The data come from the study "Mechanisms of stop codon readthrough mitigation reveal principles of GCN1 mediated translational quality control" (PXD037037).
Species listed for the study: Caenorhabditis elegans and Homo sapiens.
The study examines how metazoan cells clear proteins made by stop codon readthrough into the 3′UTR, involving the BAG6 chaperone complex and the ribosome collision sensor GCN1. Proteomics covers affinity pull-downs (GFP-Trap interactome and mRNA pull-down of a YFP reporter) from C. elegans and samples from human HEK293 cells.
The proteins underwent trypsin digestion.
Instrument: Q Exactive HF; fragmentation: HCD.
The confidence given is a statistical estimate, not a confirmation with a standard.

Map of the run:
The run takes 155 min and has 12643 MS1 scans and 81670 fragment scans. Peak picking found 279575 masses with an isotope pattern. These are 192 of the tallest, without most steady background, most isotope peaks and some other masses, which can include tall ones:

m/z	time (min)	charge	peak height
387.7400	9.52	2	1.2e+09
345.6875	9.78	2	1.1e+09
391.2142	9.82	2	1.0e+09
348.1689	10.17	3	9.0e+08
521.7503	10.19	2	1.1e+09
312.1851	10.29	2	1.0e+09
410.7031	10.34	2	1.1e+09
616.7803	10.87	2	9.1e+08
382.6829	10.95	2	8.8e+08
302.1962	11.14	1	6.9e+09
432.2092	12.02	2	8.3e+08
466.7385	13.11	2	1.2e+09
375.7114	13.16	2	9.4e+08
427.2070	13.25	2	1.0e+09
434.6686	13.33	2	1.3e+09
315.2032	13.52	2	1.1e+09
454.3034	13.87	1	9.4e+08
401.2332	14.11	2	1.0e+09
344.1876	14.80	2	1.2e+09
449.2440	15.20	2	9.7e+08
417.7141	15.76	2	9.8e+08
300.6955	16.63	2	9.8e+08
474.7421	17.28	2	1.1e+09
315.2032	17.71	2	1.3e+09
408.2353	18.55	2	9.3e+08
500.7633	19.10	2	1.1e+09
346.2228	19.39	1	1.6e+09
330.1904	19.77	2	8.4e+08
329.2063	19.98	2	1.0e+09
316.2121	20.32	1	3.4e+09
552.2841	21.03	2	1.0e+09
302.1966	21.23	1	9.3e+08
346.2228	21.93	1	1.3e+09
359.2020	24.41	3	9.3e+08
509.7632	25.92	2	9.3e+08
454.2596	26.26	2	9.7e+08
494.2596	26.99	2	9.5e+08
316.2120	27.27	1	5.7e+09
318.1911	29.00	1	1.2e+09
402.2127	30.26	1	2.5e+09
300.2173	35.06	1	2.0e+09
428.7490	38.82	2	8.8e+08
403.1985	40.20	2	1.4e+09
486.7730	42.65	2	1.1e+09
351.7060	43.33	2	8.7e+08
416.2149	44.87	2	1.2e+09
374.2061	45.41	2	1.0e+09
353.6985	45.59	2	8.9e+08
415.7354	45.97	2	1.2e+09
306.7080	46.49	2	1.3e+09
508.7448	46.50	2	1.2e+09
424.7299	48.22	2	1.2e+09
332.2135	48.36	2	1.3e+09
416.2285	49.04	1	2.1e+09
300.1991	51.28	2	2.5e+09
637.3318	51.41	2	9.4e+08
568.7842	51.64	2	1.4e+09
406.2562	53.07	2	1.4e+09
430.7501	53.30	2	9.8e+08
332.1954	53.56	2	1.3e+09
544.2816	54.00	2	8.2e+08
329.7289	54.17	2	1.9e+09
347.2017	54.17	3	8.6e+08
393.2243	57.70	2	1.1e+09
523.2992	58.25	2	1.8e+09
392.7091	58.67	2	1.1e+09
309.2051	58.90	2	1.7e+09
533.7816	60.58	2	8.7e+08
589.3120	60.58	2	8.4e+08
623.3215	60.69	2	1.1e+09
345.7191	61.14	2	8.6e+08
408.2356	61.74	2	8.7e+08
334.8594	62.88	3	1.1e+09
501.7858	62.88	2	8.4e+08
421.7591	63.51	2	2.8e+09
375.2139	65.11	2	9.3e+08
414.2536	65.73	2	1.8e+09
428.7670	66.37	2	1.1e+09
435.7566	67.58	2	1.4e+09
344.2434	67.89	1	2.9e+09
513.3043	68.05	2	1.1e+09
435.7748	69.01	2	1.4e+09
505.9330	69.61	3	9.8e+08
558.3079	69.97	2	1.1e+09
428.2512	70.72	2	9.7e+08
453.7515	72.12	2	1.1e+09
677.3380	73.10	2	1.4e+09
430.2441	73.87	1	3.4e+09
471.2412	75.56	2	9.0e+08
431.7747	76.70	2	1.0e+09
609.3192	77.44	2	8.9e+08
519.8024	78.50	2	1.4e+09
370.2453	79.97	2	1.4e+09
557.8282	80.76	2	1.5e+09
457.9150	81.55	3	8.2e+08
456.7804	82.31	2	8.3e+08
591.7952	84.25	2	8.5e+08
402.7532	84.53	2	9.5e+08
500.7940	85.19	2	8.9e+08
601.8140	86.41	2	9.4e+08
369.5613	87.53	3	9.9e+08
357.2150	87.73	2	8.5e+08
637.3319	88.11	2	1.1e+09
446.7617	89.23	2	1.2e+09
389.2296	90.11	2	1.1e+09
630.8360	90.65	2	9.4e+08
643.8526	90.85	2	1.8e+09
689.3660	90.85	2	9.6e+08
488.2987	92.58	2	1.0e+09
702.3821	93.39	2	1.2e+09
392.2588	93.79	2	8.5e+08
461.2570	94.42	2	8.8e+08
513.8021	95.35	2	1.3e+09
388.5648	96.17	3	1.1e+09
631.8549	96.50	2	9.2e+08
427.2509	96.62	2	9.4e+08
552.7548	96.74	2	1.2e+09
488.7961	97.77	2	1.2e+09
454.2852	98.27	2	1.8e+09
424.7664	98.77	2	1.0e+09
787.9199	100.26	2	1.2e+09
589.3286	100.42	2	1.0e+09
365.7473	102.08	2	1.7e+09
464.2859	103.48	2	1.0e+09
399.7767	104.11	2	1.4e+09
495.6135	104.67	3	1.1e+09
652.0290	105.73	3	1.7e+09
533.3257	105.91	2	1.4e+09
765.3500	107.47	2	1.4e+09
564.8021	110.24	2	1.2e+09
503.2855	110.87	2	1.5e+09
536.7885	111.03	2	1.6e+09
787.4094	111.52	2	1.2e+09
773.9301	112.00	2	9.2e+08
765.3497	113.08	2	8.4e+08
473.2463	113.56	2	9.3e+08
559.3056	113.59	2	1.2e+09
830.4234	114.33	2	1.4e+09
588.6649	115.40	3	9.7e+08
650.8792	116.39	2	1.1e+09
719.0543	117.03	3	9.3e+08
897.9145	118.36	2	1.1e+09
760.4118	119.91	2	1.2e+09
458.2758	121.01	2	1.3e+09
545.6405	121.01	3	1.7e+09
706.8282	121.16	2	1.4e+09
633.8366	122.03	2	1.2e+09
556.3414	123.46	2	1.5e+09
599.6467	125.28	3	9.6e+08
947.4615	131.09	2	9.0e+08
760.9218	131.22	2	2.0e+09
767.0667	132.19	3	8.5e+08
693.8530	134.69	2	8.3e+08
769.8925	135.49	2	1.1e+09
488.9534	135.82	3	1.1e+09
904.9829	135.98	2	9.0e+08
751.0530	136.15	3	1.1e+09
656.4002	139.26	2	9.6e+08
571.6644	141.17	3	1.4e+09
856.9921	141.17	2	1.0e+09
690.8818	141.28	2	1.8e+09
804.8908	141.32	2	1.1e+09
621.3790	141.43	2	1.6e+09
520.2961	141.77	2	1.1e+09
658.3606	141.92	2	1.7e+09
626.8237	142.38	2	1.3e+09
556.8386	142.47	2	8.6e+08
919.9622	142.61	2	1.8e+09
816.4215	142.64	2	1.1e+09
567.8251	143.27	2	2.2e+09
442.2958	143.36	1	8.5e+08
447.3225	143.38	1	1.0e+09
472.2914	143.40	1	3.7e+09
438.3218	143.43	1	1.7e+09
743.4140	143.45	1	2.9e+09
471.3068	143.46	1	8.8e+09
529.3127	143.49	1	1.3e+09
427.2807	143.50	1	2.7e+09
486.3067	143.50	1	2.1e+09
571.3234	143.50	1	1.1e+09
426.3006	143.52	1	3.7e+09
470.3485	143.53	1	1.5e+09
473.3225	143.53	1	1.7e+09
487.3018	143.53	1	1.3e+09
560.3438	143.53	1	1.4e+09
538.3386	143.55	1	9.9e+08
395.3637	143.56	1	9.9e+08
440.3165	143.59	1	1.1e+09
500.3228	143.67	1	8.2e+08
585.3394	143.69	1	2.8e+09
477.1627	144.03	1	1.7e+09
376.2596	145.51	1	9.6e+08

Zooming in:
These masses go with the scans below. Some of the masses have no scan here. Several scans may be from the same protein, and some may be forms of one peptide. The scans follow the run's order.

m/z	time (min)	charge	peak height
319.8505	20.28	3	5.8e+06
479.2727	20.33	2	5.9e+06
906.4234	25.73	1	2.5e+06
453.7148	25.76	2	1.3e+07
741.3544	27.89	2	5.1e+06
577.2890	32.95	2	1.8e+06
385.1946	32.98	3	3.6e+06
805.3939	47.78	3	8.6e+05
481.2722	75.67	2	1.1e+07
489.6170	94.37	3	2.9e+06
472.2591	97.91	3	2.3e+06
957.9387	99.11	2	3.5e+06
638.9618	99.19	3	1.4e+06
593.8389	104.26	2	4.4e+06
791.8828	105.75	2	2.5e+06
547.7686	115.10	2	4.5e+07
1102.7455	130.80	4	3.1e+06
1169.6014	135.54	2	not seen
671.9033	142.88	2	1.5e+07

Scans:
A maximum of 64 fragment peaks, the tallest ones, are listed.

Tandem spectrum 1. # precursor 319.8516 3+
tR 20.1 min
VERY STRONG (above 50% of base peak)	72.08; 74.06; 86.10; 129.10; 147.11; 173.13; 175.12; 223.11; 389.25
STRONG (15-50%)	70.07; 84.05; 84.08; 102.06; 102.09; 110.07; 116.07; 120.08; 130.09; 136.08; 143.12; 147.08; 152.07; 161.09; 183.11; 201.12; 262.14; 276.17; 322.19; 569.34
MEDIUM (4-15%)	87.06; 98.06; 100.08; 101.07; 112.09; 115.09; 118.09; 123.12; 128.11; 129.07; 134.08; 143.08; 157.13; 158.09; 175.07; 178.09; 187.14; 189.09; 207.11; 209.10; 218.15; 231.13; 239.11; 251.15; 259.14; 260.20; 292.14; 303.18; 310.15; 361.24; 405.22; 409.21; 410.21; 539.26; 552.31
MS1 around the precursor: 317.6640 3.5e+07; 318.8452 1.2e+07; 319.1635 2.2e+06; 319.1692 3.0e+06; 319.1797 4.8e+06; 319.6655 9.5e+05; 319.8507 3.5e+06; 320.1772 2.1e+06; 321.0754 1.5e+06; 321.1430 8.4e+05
Peak annotations: 147.11 -> y1+, 74.06 -> y1++, 260.20 -> y2+, 361.24 -> y3+, 569.34 -> y5+, 189.09 -> b2+, 129.10 -> y1-H2O+, 130.09 -> y1-NH3+, 552.31 -> y5-NH3+, 276.17 -> y5-H2O++, 161.09 -> a2+, 292.14 -> AHT-H2O internal, 310.15 -> AHT internal, 322.19 -> IAH internal, 84.08 -> immonium K-NH3, 86.10 -> immonium L/I, 110.07 -> immonium H
Proposed sequence: TSSIAHTIK - 98%
From: Propionyl-CoA carboxylase beta chain, mitochondrial (pccb-1, Q20676)

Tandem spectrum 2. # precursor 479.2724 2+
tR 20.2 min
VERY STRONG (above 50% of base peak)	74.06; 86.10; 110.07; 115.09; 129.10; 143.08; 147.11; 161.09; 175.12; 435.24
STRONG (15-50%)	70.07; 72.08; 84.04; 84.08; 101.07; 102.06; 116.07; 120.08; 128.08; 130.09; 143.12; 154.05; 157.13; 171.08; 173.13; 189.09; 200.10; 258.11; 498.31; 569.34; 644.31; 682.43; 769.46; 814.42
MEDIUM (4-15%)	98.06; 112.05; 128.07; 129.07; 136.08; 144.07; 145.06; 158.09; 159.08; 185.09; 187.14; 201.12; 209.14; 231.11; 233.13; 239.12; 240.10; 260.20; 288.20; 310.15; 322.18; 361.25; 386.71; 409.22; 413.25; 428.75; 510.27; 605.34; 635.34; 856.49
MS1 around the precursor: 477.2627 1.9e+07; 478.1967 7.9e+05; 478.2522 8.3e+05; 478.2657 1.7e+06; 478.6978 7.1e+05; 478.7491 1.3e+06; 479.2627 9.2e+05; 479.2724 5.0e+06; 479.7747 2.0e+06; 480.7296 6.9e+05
Same neutral mass as scan 1, in a different charge state and at about the same time. The peaks in common include scan 1's b2+, y1+, y2+, y3+ and y5+.
Peak annotations: 147.11 -> y1+, 260.20 -> y2+, 361.25 -> y3+, 498.31 -> y4+, 569.34 -> y5+, 682.43 -> y6+, 769.46 -> y7+, 856.49 -> y8+, 428.75 -> y8++, 189.09 -> b2+, 129.10 -> y1-H2O+, 130.09 -> y1-NH3+, 171.08 -> b2-H2O+, 258.11 -> b3-H2O+, 74.06 -> a1+, 161.09 -> a2+, 310.15 -> AHT internal, 409.22 -> SIAH internal, 84.08 -> immonium K-NH3, 86.10 -> immonium L/I, 110.07 -> immonium H
Proposed sequence: TSSIAHTIK - 99%
From: Propionyl-CoA carboxylase beta chain, mitochondrial (pccb-1, Q20676)

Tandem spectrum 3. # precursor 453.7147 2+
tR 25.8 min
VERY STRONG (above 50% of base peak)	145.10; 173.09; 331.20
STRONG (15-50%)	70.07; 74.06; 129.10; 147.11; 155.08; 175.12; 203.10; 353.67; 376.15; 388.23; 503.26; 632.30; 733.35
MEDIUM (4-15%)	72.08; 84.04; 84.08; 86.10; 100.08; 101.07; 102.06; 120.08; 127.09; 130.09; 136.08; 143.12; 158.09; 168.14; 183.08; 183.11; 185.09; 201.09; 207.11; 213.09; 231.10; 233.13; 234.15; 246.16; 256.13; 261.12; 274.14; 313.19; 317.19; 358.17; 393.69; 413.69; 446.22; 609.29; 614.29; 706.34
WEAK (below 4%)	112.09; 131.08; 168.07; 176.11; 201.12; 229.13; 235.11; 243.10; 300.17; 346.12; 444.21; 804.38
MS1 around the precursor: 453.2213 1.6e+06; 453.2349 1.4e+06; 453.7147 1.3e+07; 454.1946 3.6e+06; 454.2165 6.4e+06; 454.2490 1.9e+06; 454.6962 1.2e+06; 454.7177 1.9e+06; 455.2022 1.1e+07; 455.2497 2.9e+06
Peak annotations: 147.11 -> y1+, 234.15 -> y2+, 331.20 -> y3+, 446.22 -> y4+, 609.29 -> y5+, 706.34 -> y6+, 353.67 -> y6++, 201.09 -> b2+, 129.10 -> y1-H2O+, 130.09 -> y1-NH3+, 313.19 -> y3-H2O+, 183.08 -> b2-H2O+, 102.06 -> a1+, 173.09 -> a2+, 376.15 -> PYD internal, 70.07 -> immonium P, 84.04 -> immonium E-H2O, 84.08 -> immonium K-NH3, 136.08 -> immonium Y
Proposed sequence: EAPYDPSK - 99%
From: Probable V-type proton ATPase subunit F (vha-9, Q23680)

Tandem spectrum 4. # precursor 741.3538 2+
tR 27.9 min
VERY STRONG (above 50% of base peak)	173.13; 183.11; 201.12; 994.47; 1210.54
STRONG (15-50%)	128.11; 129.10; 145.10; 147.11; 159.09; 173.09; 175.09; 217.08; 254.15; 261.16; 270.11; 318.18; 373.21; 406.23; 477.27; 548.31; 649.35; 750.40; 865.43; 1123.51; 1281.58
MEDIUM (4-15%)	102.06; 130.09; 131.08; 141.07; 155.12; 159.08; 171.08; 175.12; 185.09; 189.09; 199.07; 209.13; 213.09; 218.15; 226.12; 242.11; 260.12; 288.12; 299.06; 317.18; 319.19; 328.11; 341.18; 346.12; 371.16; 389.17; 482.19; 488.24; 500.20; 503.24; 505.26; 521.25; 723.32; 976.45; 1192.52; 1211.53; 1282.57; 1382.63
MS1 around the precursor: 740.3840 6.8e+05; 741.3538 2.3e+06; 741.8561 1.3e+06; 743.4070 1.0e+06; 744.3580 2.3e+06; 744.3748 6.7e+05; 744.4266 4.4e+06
Peak annotations: 147.11 -> y1+, 218.15 -> y2+, 406.23 -> y4+, 477.27 -> y5+, 548.31 -> y6+, 649.35 -> y7+, 750.40 -> y8+, 865.43 -> y9+, 994.47 -> y10+, 1123.51 -> y11+, 1210.54 -> y12+, 1281.58 -> y13+, 1382.63 -> y14+, 201.12 -> b2+, 488.24 -> b5+, 129.10 -> y1-H2O+, 130.09 -> y1-NH3+, 976.45 -> y10-H2O+, 183.11 -> b2-H2O+, 254.15 -> b3-H2O+, 341.18 -> b4-H2O+, 173.13 -> a2+, 131.08 -> AS-CO internal, 141.07 -> AS-H2O internal, 145.10 -> TA-CO internal, 159.08 -> AS internal, 171.08 -> ST-H2O internal, 173.09 -> TA internal, 189.09 -> ST internal, 199.07 -> SE-H2O internal, 217.08 -> SE internal, 242.11 -> TAS-H2O internal, 260.12 -> TAS internal, 270.11 -> ASE-H2O internal, 288.12 -> ASE internal, 328.11 -> SEE-H2O internal, 346.12 -> SEE internal, 389.17 -> TASE internal, 102.06 -> immonium E
Proposed sequence: VTASEEDTTAASTAK - 99%
From: Endoplasmin homolog (enpl-1, Q22235)

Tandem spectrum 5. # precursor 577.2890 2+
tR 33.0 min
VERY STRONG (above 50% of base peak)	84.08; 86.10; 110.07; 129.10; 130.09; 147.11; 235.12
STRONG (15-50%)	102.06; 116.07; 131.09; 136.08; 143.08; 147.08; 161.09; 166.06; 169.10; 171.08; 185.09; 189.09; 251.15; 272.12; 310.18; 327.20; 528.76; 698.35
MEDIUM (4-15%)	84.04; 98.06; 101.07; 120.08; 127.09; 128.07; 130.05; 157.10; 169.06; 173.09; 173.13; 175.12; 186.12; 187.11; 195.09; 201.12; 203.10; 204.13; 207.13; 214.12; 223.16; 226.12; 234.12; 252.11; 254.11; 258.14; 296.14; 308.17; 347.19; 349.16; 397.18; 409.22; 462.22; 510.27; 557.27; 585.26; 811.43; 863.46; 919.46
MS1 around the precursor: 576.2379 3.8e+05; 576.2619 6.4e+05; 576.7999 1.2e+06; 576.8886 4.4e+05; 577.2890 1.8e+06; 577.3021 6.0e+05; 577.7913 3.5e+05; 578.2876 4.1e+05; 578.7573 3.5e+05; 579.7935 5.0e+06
Peak annotations: 147.11 -> y1+, 347.19 -> y3+, 462.22 -> y4+, 919.46 -> y8+, 528.76 -> y9++, 235.12 -> b2+, 349.16 -> b3+, 129.10 -> y1-H2O+, 130.09 -> y1-NH3+, 258.14 -> y2-H2O+, 207.13 -> a2+, 84.04 -> immonium E-H2O, 84.08 -> immonium K-NH3, 86.10 -> immonium L/I, 102.06 -> immonium E, 110.07 -> immonium H
Proposed sequence: PHNVMIDAEK - 99%
From: Casein kinase II subunit alpha (kin-3, P18334)

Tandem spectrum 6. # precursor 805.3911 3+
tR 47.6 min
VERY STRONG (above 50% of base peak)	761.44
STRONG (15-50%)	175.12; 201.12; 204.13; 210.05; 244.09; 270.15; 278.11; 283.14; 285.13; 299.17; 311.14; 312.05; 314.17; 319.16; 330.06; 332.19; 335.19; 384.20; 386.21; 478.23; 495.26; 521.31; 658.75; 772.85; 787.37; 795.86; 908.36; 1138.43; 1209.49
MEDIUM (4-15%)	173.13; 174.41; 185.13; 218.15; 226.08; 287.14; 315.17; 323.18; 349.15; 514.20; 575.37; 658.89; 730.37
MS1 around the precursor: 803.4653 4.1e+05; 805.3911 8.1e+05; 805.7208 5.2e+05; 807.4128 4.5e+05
Peak annotations: none
Proposed sequence: no confident match

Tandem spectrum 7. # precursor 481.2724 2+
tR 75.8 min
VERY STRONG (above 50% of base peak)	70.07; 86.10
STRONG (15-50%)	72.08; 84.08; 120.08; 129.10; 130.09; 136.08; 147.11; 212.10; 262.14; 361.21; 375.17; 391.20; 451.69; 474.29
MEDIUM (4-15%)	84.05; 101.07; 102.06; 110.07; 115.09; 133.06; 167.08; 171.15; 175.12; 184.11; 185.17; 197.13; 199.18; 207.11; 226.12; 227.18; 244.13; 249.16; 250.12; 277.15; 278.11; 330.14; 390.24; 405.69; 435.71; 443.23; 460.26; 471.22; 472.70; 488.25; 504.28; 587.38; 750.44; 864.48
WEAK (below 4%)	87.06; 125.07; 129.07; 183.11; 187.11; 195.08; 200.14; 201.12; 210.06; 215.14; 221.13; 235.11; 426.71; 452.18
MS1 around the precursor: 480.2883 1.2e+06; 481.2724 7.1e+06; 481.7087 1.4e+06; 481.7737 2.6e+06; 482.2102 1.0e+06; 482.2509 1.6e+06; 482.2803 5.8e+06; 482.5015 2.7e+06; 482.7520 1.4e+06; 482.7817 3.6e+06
Peak annotations: 147.11 -> y1+, 262.14 -> y2+, 361.21 -> y3+, 474.29 -> y4+, 587.38 -> y5+, 750.44 -> y6+, 864.48 -> y7+, 212.10 -> b2+, 375.17 -> b3+, 488.25 -> b4+, 129.10 -> y1-H2O+, 130.09 -> y1-NH3+, 244.13 -> y2-H2O+, 195.08 -> b2-NH3+, 471.22 -> b4-NH3+, 184.11 -> a2+, 460.26 -> a4+, 199.18 -> LI-CO internal, 227.18 -> LI internal, 249.16 -> YL-CO internal, 250.12 -> NY-CO internal, 277.15 -> YL internal, 278.11 -> NY internal, 390.24 -> YLI internal, 391.20 -> NYL internal, 504.28 -> NYLI internal, 70.07 -> immonium P, 72.08 -> immonium V, 84.08 -> immonium K-NH3, 86.10 -> immonium L/I, 87.06 -> immonium N, 136.08 -> immonium Y
Proposed sequence: PNYLIVDK - 99%
From: Probable V-type proton ATPase subunit F (vha-9, Q23680)

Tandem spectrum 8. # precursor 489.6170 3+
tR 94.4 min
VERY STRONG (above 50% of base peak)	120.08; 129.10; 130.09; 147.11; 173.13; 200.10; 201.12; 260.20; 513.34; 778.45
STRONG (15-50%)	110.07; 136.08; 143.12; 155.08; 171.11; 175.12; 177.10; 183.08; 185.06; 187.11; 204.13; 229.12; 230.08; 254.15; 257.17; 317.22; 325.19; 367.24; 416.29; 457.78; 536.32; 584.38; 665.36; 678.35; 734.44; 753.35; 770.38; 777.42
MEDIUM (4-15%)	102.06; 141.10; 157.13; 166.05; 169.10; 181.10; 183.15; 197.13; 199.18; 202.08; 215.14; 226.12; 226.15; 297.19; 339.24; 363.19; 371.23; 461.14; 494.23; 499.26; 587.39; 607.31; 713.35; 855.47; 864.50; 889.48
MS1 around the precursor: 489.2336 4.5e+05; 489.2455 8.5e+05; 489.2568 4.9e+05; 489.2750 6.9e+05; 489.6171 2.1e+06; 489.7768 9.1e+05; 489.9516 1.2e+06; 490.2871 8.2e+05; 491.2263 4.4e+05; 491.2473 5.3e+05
Peak annotations: 147.11 -> y1+, 260.20 -> y2+, 416.29 -> y4+, 513.34 -> y5+, 257.17 -> y5++, 584.38 -> y6+, 230.08 -> b2+, 499.26 -> b4+, 713.35 -> b6+, 770.38 -> b7+, 129.10 -> y1-H2O+, 130.09 -> y1-NH3+, 753.35 -> b7-NH3+, 202.08 -> a2+, 226.12 -> APG internal, 254.15 -> PGV internal, 325.19 -> APGV internal, 367.24 -> PGVI internal
Proposed sequence: DNIRVN(deam)GIAPGVIK - 95%
From: Dehydrogenase/reductase SDR family member 4 (dhrs-4, G5EGA6)

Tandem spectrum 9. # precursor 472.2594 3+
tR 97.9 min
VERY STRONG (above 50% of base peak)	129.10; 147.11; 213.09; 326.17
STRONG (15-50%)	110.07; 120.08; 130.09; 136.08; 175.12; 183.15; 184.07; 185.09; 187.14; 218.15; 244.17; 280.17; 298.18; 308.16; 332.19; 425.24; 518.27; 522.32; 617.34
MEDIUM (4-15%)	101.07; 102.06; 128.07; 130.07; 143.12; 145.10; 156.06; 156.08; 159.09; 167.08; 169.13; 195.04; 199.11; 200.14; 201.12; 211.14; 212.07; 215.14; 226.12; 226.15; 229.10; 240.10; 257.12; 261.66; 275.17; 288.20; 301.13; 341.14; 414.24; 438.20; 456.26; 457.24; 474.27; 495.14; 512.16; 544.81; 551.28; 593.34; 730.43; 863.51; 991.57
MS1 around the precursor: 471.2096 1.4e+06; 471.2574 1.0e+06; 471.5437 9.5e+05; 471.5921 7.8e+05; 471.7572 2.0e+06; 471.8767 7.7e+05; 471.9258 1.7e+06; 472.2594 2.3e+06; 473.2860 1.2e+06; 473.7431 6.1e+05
Peak annotations: 175.12 -> y1+, 288.20 -> y2+, 522.32 -> y4+, 261.66 -> y4++, 863.51 -> y7+, 991.57 -> y8+, 544.81 -> y9++, 593.34 -> y10++, 229.10 -> b2+, 212.07 -> b2-NH3+, 101.07 -> immonium Q, 110.07 -> immonium H
Proposed sequence: NNPPQDLLPHLR via the M+1 peak - 90%
From: VWFA domain-containing protein (vwa-8, Q19346)

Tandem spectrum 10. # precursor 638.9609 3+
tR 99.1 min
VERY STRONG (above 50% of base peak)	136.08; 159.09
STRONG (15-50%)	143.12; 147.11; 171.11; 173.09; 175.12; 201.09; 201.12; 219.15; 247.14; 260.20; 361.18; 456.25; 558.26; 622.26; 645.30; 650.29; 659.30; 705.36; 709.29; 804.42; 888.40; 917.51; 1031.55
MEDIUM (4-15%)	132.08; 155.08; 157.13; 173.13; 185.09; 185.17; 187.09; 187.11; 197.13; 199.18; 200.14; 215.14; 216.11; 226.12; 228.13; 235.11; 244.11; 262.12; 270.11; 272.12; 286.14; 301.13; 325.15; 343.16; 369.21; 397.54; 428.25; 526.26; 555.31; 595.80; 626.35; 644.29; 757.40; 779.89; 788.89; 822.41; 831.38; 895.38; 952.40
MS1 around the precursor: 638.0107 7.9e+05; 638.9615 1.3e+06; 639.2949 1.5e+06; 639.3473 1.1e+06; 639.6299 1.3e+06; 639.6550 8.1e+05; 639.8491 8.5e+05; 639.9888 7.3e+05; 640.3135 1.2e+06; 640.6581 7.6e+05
Peak annotations: 175.12 -> y1+, 622.26 -> y5+, 709.29 -> y6+, 895.38 -> y7+, 952.40 -> y8+, 185.09 -> b2+, 272.12 -> b3+, 343.16 -> b4+, 456.25 -> b5+, 555.31 -> b6+, 626.35 -> b7+, 558.26 -> y5-CH4SO+, 645.30 -> y6-CH4SO+, 831.38 -> y7-CH4SO+, 888.40 -> y8-CH4SO+, 325.15 -> b4-H2O+, 428.25 -> a5+, 369.21 -> PSAL internal, 136.08 -> immonium Y, 159.09 -> immonium W
Proposed sequence: SPSALVASSYGWSGNM(ox)ER - 99%
From: Endoplasmin homolog (enpl-1, Q22235)

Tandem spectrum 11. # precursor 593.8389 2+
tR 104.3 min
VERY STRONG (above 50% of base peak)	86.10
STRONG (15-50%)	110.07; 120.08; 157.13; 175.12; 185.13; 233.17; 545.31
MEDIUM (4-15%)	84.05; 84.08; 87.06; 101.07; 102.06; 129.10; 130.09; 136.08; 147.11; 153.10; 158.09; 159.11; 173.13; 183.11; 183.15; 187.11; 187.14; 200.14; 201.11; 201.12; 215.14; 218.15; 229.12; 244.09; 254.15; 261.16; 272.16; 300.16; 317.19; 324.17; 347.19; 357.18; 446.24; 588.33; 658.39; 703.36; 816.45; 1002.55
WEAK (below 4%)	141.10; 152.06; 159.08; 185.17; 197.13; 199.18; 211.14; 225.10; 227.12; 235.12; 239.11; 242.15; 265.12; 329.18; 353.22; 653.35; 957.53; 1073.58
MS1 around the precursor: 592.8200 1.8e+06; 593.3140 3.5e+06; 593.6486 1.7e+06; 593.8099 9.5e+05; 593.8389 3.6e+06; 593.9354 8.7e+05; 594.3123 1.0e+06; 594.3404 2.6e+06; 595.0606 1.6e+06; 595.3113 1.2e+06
Peak annotations: 147.11 -> y1+, 218.15 -> y2+, 347.19 -> y3+, 588.33 -> y5+, 703.36 -> y6+, 816.45 -> y7+, 1002.55 -> y9+, 1073.58 -> y10+, 185.13 -> b2+, 272.16 -> b3+, 129.10 -> y1-H2O+, 130.09 -> y1-NH3+, 200.14 -> y2-H2O+, 201.12 -> y2-NH3+, 329.18 -> y3-H2O+, 254.15 -> b3-H2O+, 353.22 -> b4-H2O+, 157.13 -> a2+, 159.08 -> AS internal, 159.11 -> SV-CO internal, 187.11 -> SV internal, 229.12 -> ID internal, 242.15 -> QL internal, 244.09 -> DQ internal, 357.18 -> IDQ internal, 84.05 -> immonium E-H2O, 84.08 -> immonium K-NH3, 86.10 -> immonium L/I, 101.07 -> immonium Q, 102.06 -> immonium E
Proposed sequence: LASVIDQLEAK - 99%
From: VWFA domain-containing protein (vwa-8, Q19346)

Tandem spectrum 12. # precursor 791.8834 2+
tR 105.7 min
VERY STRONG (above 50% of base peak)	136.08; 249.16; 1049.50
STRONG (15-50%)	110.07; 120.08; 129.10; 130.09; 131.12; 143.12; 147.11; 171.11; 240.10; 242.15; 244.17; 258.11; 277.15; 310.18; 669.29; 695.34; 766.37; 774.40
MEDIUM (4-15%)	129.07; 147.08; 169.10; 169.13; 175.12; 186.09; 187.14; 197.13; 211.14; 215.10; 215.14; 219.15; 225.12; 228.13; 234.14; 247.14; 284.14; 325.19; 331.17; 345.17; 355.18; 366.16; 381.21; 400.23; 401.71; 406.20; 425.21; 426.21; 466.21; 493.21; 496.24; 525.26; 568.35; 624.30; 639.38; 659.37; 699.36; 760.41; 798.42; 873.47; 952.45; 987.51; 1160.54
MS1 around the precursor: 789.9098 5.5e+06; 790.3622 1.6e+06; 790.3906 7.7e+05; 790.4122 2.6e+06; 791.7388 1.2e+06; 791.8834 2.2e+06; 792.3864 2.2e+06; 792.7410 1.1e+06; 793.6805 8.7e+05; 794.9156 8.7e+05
Peak annotations: 147.11 -> y1+, 234.14 -> y2+, 381.21 -> y3+, 496.24 -> y4+, 624.30 -> y5+, 695.34 -> y6+, 766.37 -> y7+, 952.45 -> y8+, 1049.50 -> y9+, 525.26 -> y9++, 277.15 -> b2+, 406.20 -> b3+, 129.10 -> y1-H2O+, 130.09 -> y1-NH3+, 1160.54 -> y10-NH3+, 249.16 -> a2+, 240.10 -> EQ-H2O internal, 258.11 -> EQ internal, 284.14 -> PW internal, 355.18 -> PWA internal, 120.08 -> immonium F, 136.08 -> immonium Y
Proposed sequence: YIEQPWAAQDFSK - 99%
From: Tubulin--tyrosine ligase-like protein 12 (ttll-12, Q09512)

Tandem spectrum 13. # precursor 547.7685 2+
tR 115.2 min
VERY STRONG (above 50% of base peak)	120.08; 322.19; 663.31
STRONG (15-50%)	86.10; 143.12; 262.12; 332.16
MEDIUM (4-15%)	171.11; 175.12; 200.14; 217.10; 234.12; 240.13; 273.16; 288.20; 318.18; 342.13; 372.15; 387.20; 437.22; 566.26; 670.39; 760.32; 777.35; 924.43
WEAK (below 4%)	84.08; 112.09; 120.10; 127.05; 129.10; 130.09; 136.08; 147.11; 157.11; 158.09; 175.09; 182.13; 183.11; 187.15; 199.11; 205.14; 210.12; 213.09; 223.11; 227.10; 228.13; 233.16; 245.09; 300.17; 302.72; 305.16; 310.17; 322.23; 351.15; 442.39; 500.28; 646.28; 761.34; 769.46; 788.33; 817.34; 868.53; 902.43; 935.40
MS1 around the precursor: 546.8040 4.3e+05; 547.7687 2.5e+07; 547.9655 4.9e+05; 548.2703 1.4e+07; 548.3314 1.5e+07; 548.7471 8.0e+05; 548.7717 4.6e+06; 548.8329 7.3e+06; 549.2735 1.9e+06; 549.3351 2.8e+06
Peak annotations: 175.12 -> y1+, 322.19 -> y2+, 437.22 -> y3+, 566.26 -> y4+, 663.31 -> y5+, 332.16 -> y5++, 777.35 -> y6+, 924.43 -> y7+, 171.11 -> b2+, 318.18 -> b3+, 157.11 -> y1-H2O+, 158.09 -> y1-NH3+, 305.16 -> y2-NH3+, 646.28 -> y5-NH3+, 760.32 -> y6-NH3+, 300.17 -> b3-H2O+, 143.12 -> a2+, 199.11 -> PE-CO internal, 227.10 -> PE internal, 234.12 -> FN-CO internal, 262.12 -> FN internal, 342.13 -> PED internal, 86.10 -> immonium L/I, 112.09 -> immonium R-NH3, 120.08 -> immonium F
Proposed sequence: GLFNPEDFR - 99%
From: Probable V-type proton ATPase subunit F (vha-9, Q23680)

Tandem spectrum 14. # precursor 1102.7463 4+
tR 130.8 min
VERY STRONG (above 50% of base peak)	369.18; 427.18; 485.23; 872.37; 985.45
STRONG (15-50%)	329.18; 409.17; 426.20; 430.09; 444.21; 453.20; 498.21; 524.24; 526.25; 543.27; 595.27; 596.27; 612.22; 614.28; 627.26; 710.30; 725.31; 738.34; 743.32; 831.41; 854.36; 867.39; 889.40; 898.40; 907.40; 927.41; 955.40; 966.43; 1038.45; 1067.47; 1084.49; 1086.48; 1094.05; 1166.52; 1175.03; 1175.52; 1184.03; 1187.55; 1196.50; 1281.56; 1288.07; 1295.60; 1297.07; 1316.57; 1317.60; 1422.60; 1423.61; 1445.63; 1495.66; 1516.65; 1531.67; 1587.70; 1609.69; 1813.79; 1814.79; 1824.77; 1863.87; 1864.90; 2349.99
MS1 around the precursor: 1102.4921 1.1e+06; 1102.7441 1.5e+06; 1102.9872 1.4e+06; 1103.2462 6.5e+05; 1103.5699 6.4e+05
Peak annotations: 485.23 -> y4+, 614.28 -> y5+, 743.32 -> y6+, 872.37 -> y7+, 985.45 -> y8+, 1086.48 -> y9+, 1187.55 -> y10+, 1316.57 -> y11+, 1445.63 -> y12+, 1516.65 -> y13+, 1587.70 -> y14+, 1813.79 -> y16+, 907.40 -> y16++, 1824.77 -> y32++, 329.18 -> b3+, 444.21 -> b4+, 543.27 -> b5+, 898.40 -> b16++, 1184.03 -> b21++, 1297.07 -> b23++, 596.27 -> y5-H2O+, 725.31 -> y6-H2O+, 854.36 -> y7-H2O+, 1609.69 -> y28-NH3++, 426.20 -> b4-H2O+, 427.18 -> b4-NH3+, 526.25 -> b5-NH3+, 927.41 -> b9-NH3+, 889.40 -> b16-H2O++, 2349.99 -> b21-NH3+, 1175.03 -> b21-H2O++, 1175.52 -> b21-NH3++, 1288.07 -> b23-H2O++, 369.18 -> PEAA internal, 453.20 -> EPEP internal, 524.24 -> PEPEA internal, 595.27 -> PEPEAA internal, 627.26 -> PEAAEE internal, 1814.79 -> y16+ isotope
Proposed sequence: QSLDVSQDAQVETEQHIEEAEPEPEAAEETTIEEEHSEL via the M+2 peak - 90%
From: Endoplasmin homolog (enpl-1, Q22235)

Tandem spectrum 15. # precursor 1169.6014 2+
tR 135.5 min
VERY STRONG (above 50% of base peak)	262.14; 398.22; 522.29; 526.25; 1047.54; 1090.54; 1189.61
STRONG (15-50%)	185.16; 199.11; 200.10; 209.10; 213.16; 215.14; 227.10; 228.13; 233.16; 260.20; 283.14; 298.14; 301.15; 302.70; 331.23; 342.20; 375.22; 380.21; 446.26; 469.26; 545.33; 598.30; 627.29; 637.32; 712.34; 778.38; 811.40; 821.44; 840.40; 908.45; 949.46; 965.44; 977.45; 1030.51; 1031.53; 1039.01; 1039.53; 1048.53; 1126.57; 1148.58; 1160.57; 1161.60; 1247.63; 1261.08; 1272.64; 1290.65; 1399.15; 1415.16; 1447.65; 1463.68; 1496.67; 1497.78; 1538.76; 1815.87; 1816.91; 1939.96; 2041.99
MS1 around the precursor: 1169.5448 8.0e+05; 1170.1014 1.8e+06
Peak annotations: 262.14 -> y2+, 375.22 -> y3+, 522.29 -> y4+, 637.32 -> y5+, 821.44 -> y7+, 1047.54 -> y9+, 1148.58 -> y10+, 1247.63 -> y11+, 1497.78 -> y13+, 1939.96 -> y17+, 1039.01 -> y18++, 398.22 -> b3+, 469.26 -> b4+, 598.30 -> b5+, 712.34 -> b6+, 840.40 -> b7+, 977.45 -> b8+, 1090.54 -> b9+, 1189.61 -> b10+, 1290.65 -> b11+, 1815.87 -> b16+, 908.45 -> b16++, 1030.51 -> y9-NH3+, 380.21 -> b3-H2O+, 1272.64 -> b11-H2O+, 233.16 -> a2+, 949.46 -> a8+, 1160.57 -> parent-NH3++, 185.16 -> LV-CO internal, 199.11 -> TP internal, 209.10 -> HA internal, 213.16 -> LV internal, 227.10 -> PE internal, 298.14 -> PEA internal, 526.25 -> PEALD internal
Proposed sequence: FIHAENQHLVTPEALDFLDK via the M+1 peak - 99%
From: Casein kinase II subunit alpha (kin-3, P18334)

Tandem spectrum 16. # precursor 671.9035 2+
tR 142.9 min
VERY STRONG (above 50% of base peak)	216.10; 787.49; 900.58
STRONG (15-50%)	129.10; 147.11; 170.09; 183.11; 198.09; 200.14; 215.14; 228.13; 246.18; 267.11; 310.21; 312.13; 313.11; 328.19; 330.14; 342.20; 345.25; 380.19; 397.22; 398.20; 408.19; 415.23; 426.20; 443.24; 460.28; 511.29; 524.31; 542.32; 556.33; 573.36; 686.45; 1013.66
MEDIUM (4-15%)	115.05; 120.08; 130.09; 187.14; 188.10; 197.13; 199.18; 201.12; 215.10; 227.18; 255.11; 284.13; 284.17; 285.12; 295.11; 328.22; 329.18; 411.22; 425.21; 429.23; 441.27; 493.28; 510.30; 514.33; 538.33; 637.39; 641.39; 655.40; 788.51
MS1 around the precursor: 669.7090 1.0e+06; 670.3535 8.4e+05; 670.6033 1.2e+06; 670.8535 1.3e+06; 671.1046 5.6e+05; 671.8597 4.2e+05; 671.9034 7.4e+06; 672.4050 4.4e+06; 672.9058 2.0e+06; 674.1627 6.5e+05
Peak annotations: 147.11 -> y1+, 246.18 -> y2+, 345.25 -> y3+, 460.28 -> y4+, 573.36 -> y5+, 686.45 -> y6+, 787.49 -> y7+, 900.58 -> y8+, 1013.66 -> y9+, 115.05 -> b2+, 216.10 -> b3+, 330.14 -> b4+, 129.10 -> y1-H2O+, 130.09 -> y1-NH3+, 328.22 -> y3-NH3+, 556.33 -> y5-NH3+, 198.09 -> b3-H2O+, 312.13 -> b4-H2O+, 313.11 -> b4-NH3+, 425.21 -> b5-H2O+, 426.20 -> b5-NH3+, 188.10 -> a3+, 187.14 -> IT-CO internal, 197.13 -> IT-H2O internal, 199.18 -> II-CO internal, 200.14 -> NI-CO internal, 215.10 -> DV internal, 215.14 -> IT internal, 227.18 -> II internal, 228.13 -> NI internal, 328.19 -> LDV internal, 329.18 -> TNI internal, 342.20 -> LLD internal, 441.27 -> LLDV internal
Proposed sequence: GGTNIITLLDVVK - 99%
From: Casein kinase II subunit alpha (kin-3, P18334)

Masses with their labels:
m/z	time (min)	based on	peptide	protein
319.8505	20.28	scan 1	TSSIAHTIK	pccb-1
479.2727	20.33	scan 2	TSSIAHTIK	pccb-1
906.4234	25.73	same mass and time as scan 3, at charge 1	EAPYDPSK	vha-9
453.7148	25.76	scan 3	EAPYDPSK	vha-9
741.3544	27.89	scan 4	VTASEEDTTAASTAK	enpl-1
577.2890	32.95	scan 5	PHNVMIDAEK	kin-3
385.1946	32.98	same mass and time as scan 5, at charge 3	PHNVMIDAEK	kin-3
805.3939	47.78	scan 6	unknown	-
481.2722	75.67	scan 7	PNYLIVDK	vha-9
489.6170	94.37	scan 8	DNIRVN(deam)GIAPGVIK	dhrs-4
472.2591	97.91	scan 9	NNPPQDLLPHLR via the M+1 peak	vwa-8
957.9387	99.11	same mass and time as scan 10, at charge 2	SPSALVASSYGWSGNM(ox)ER	enpl-1
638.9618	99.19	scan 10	SPSALVASSYGWSGNM(ox)ER	enpl-1
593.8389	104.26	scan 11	LASVIDQLEAK	vwa-8
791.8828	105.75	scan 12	YIEQPWAAQDFSK	ttll-12
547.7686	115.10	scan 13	GLFNPEDFR	vha-9
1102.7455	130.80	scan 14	QSLDVSQDAQVETEQHIEEAEPEPEAAEETTIEEEHSEL via the M+2 peak	enpl-1
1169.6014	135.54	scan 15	FIHAENQHLVTPEALDFLDK via the M+1 peak	kin-3
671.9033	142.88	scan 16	GGTNIITLLDVVK	kin-3

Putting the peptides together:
- Scans 3, 7 and 13: 3 peptides of Probable V-type proton ATPase subunit F (vha-9, Q23680). These scans cover residues 36-43, 97-104 and 113-121 of its 121 residues.
- Scans 4, 10 and 14: 3 peptides of Endoplasmin homolog (enpl-1, Q22235). These scans cover residues 620-637, 678-692 and 722-760 of its 760 residues.
- Scans 5, 15 and 16: 3 peptides of Casein kinase II subunit alpha (kin-3, P18334). These scans cover residues 89-101, 158-167 and 283-302 of its 360 residues.
- Scans 9 and 11: 2 peptides of VWFA domain-containing protein (vwa-8, Q19346). These scans cover residues 56-67 and 1553-1563 of its 1804 residues.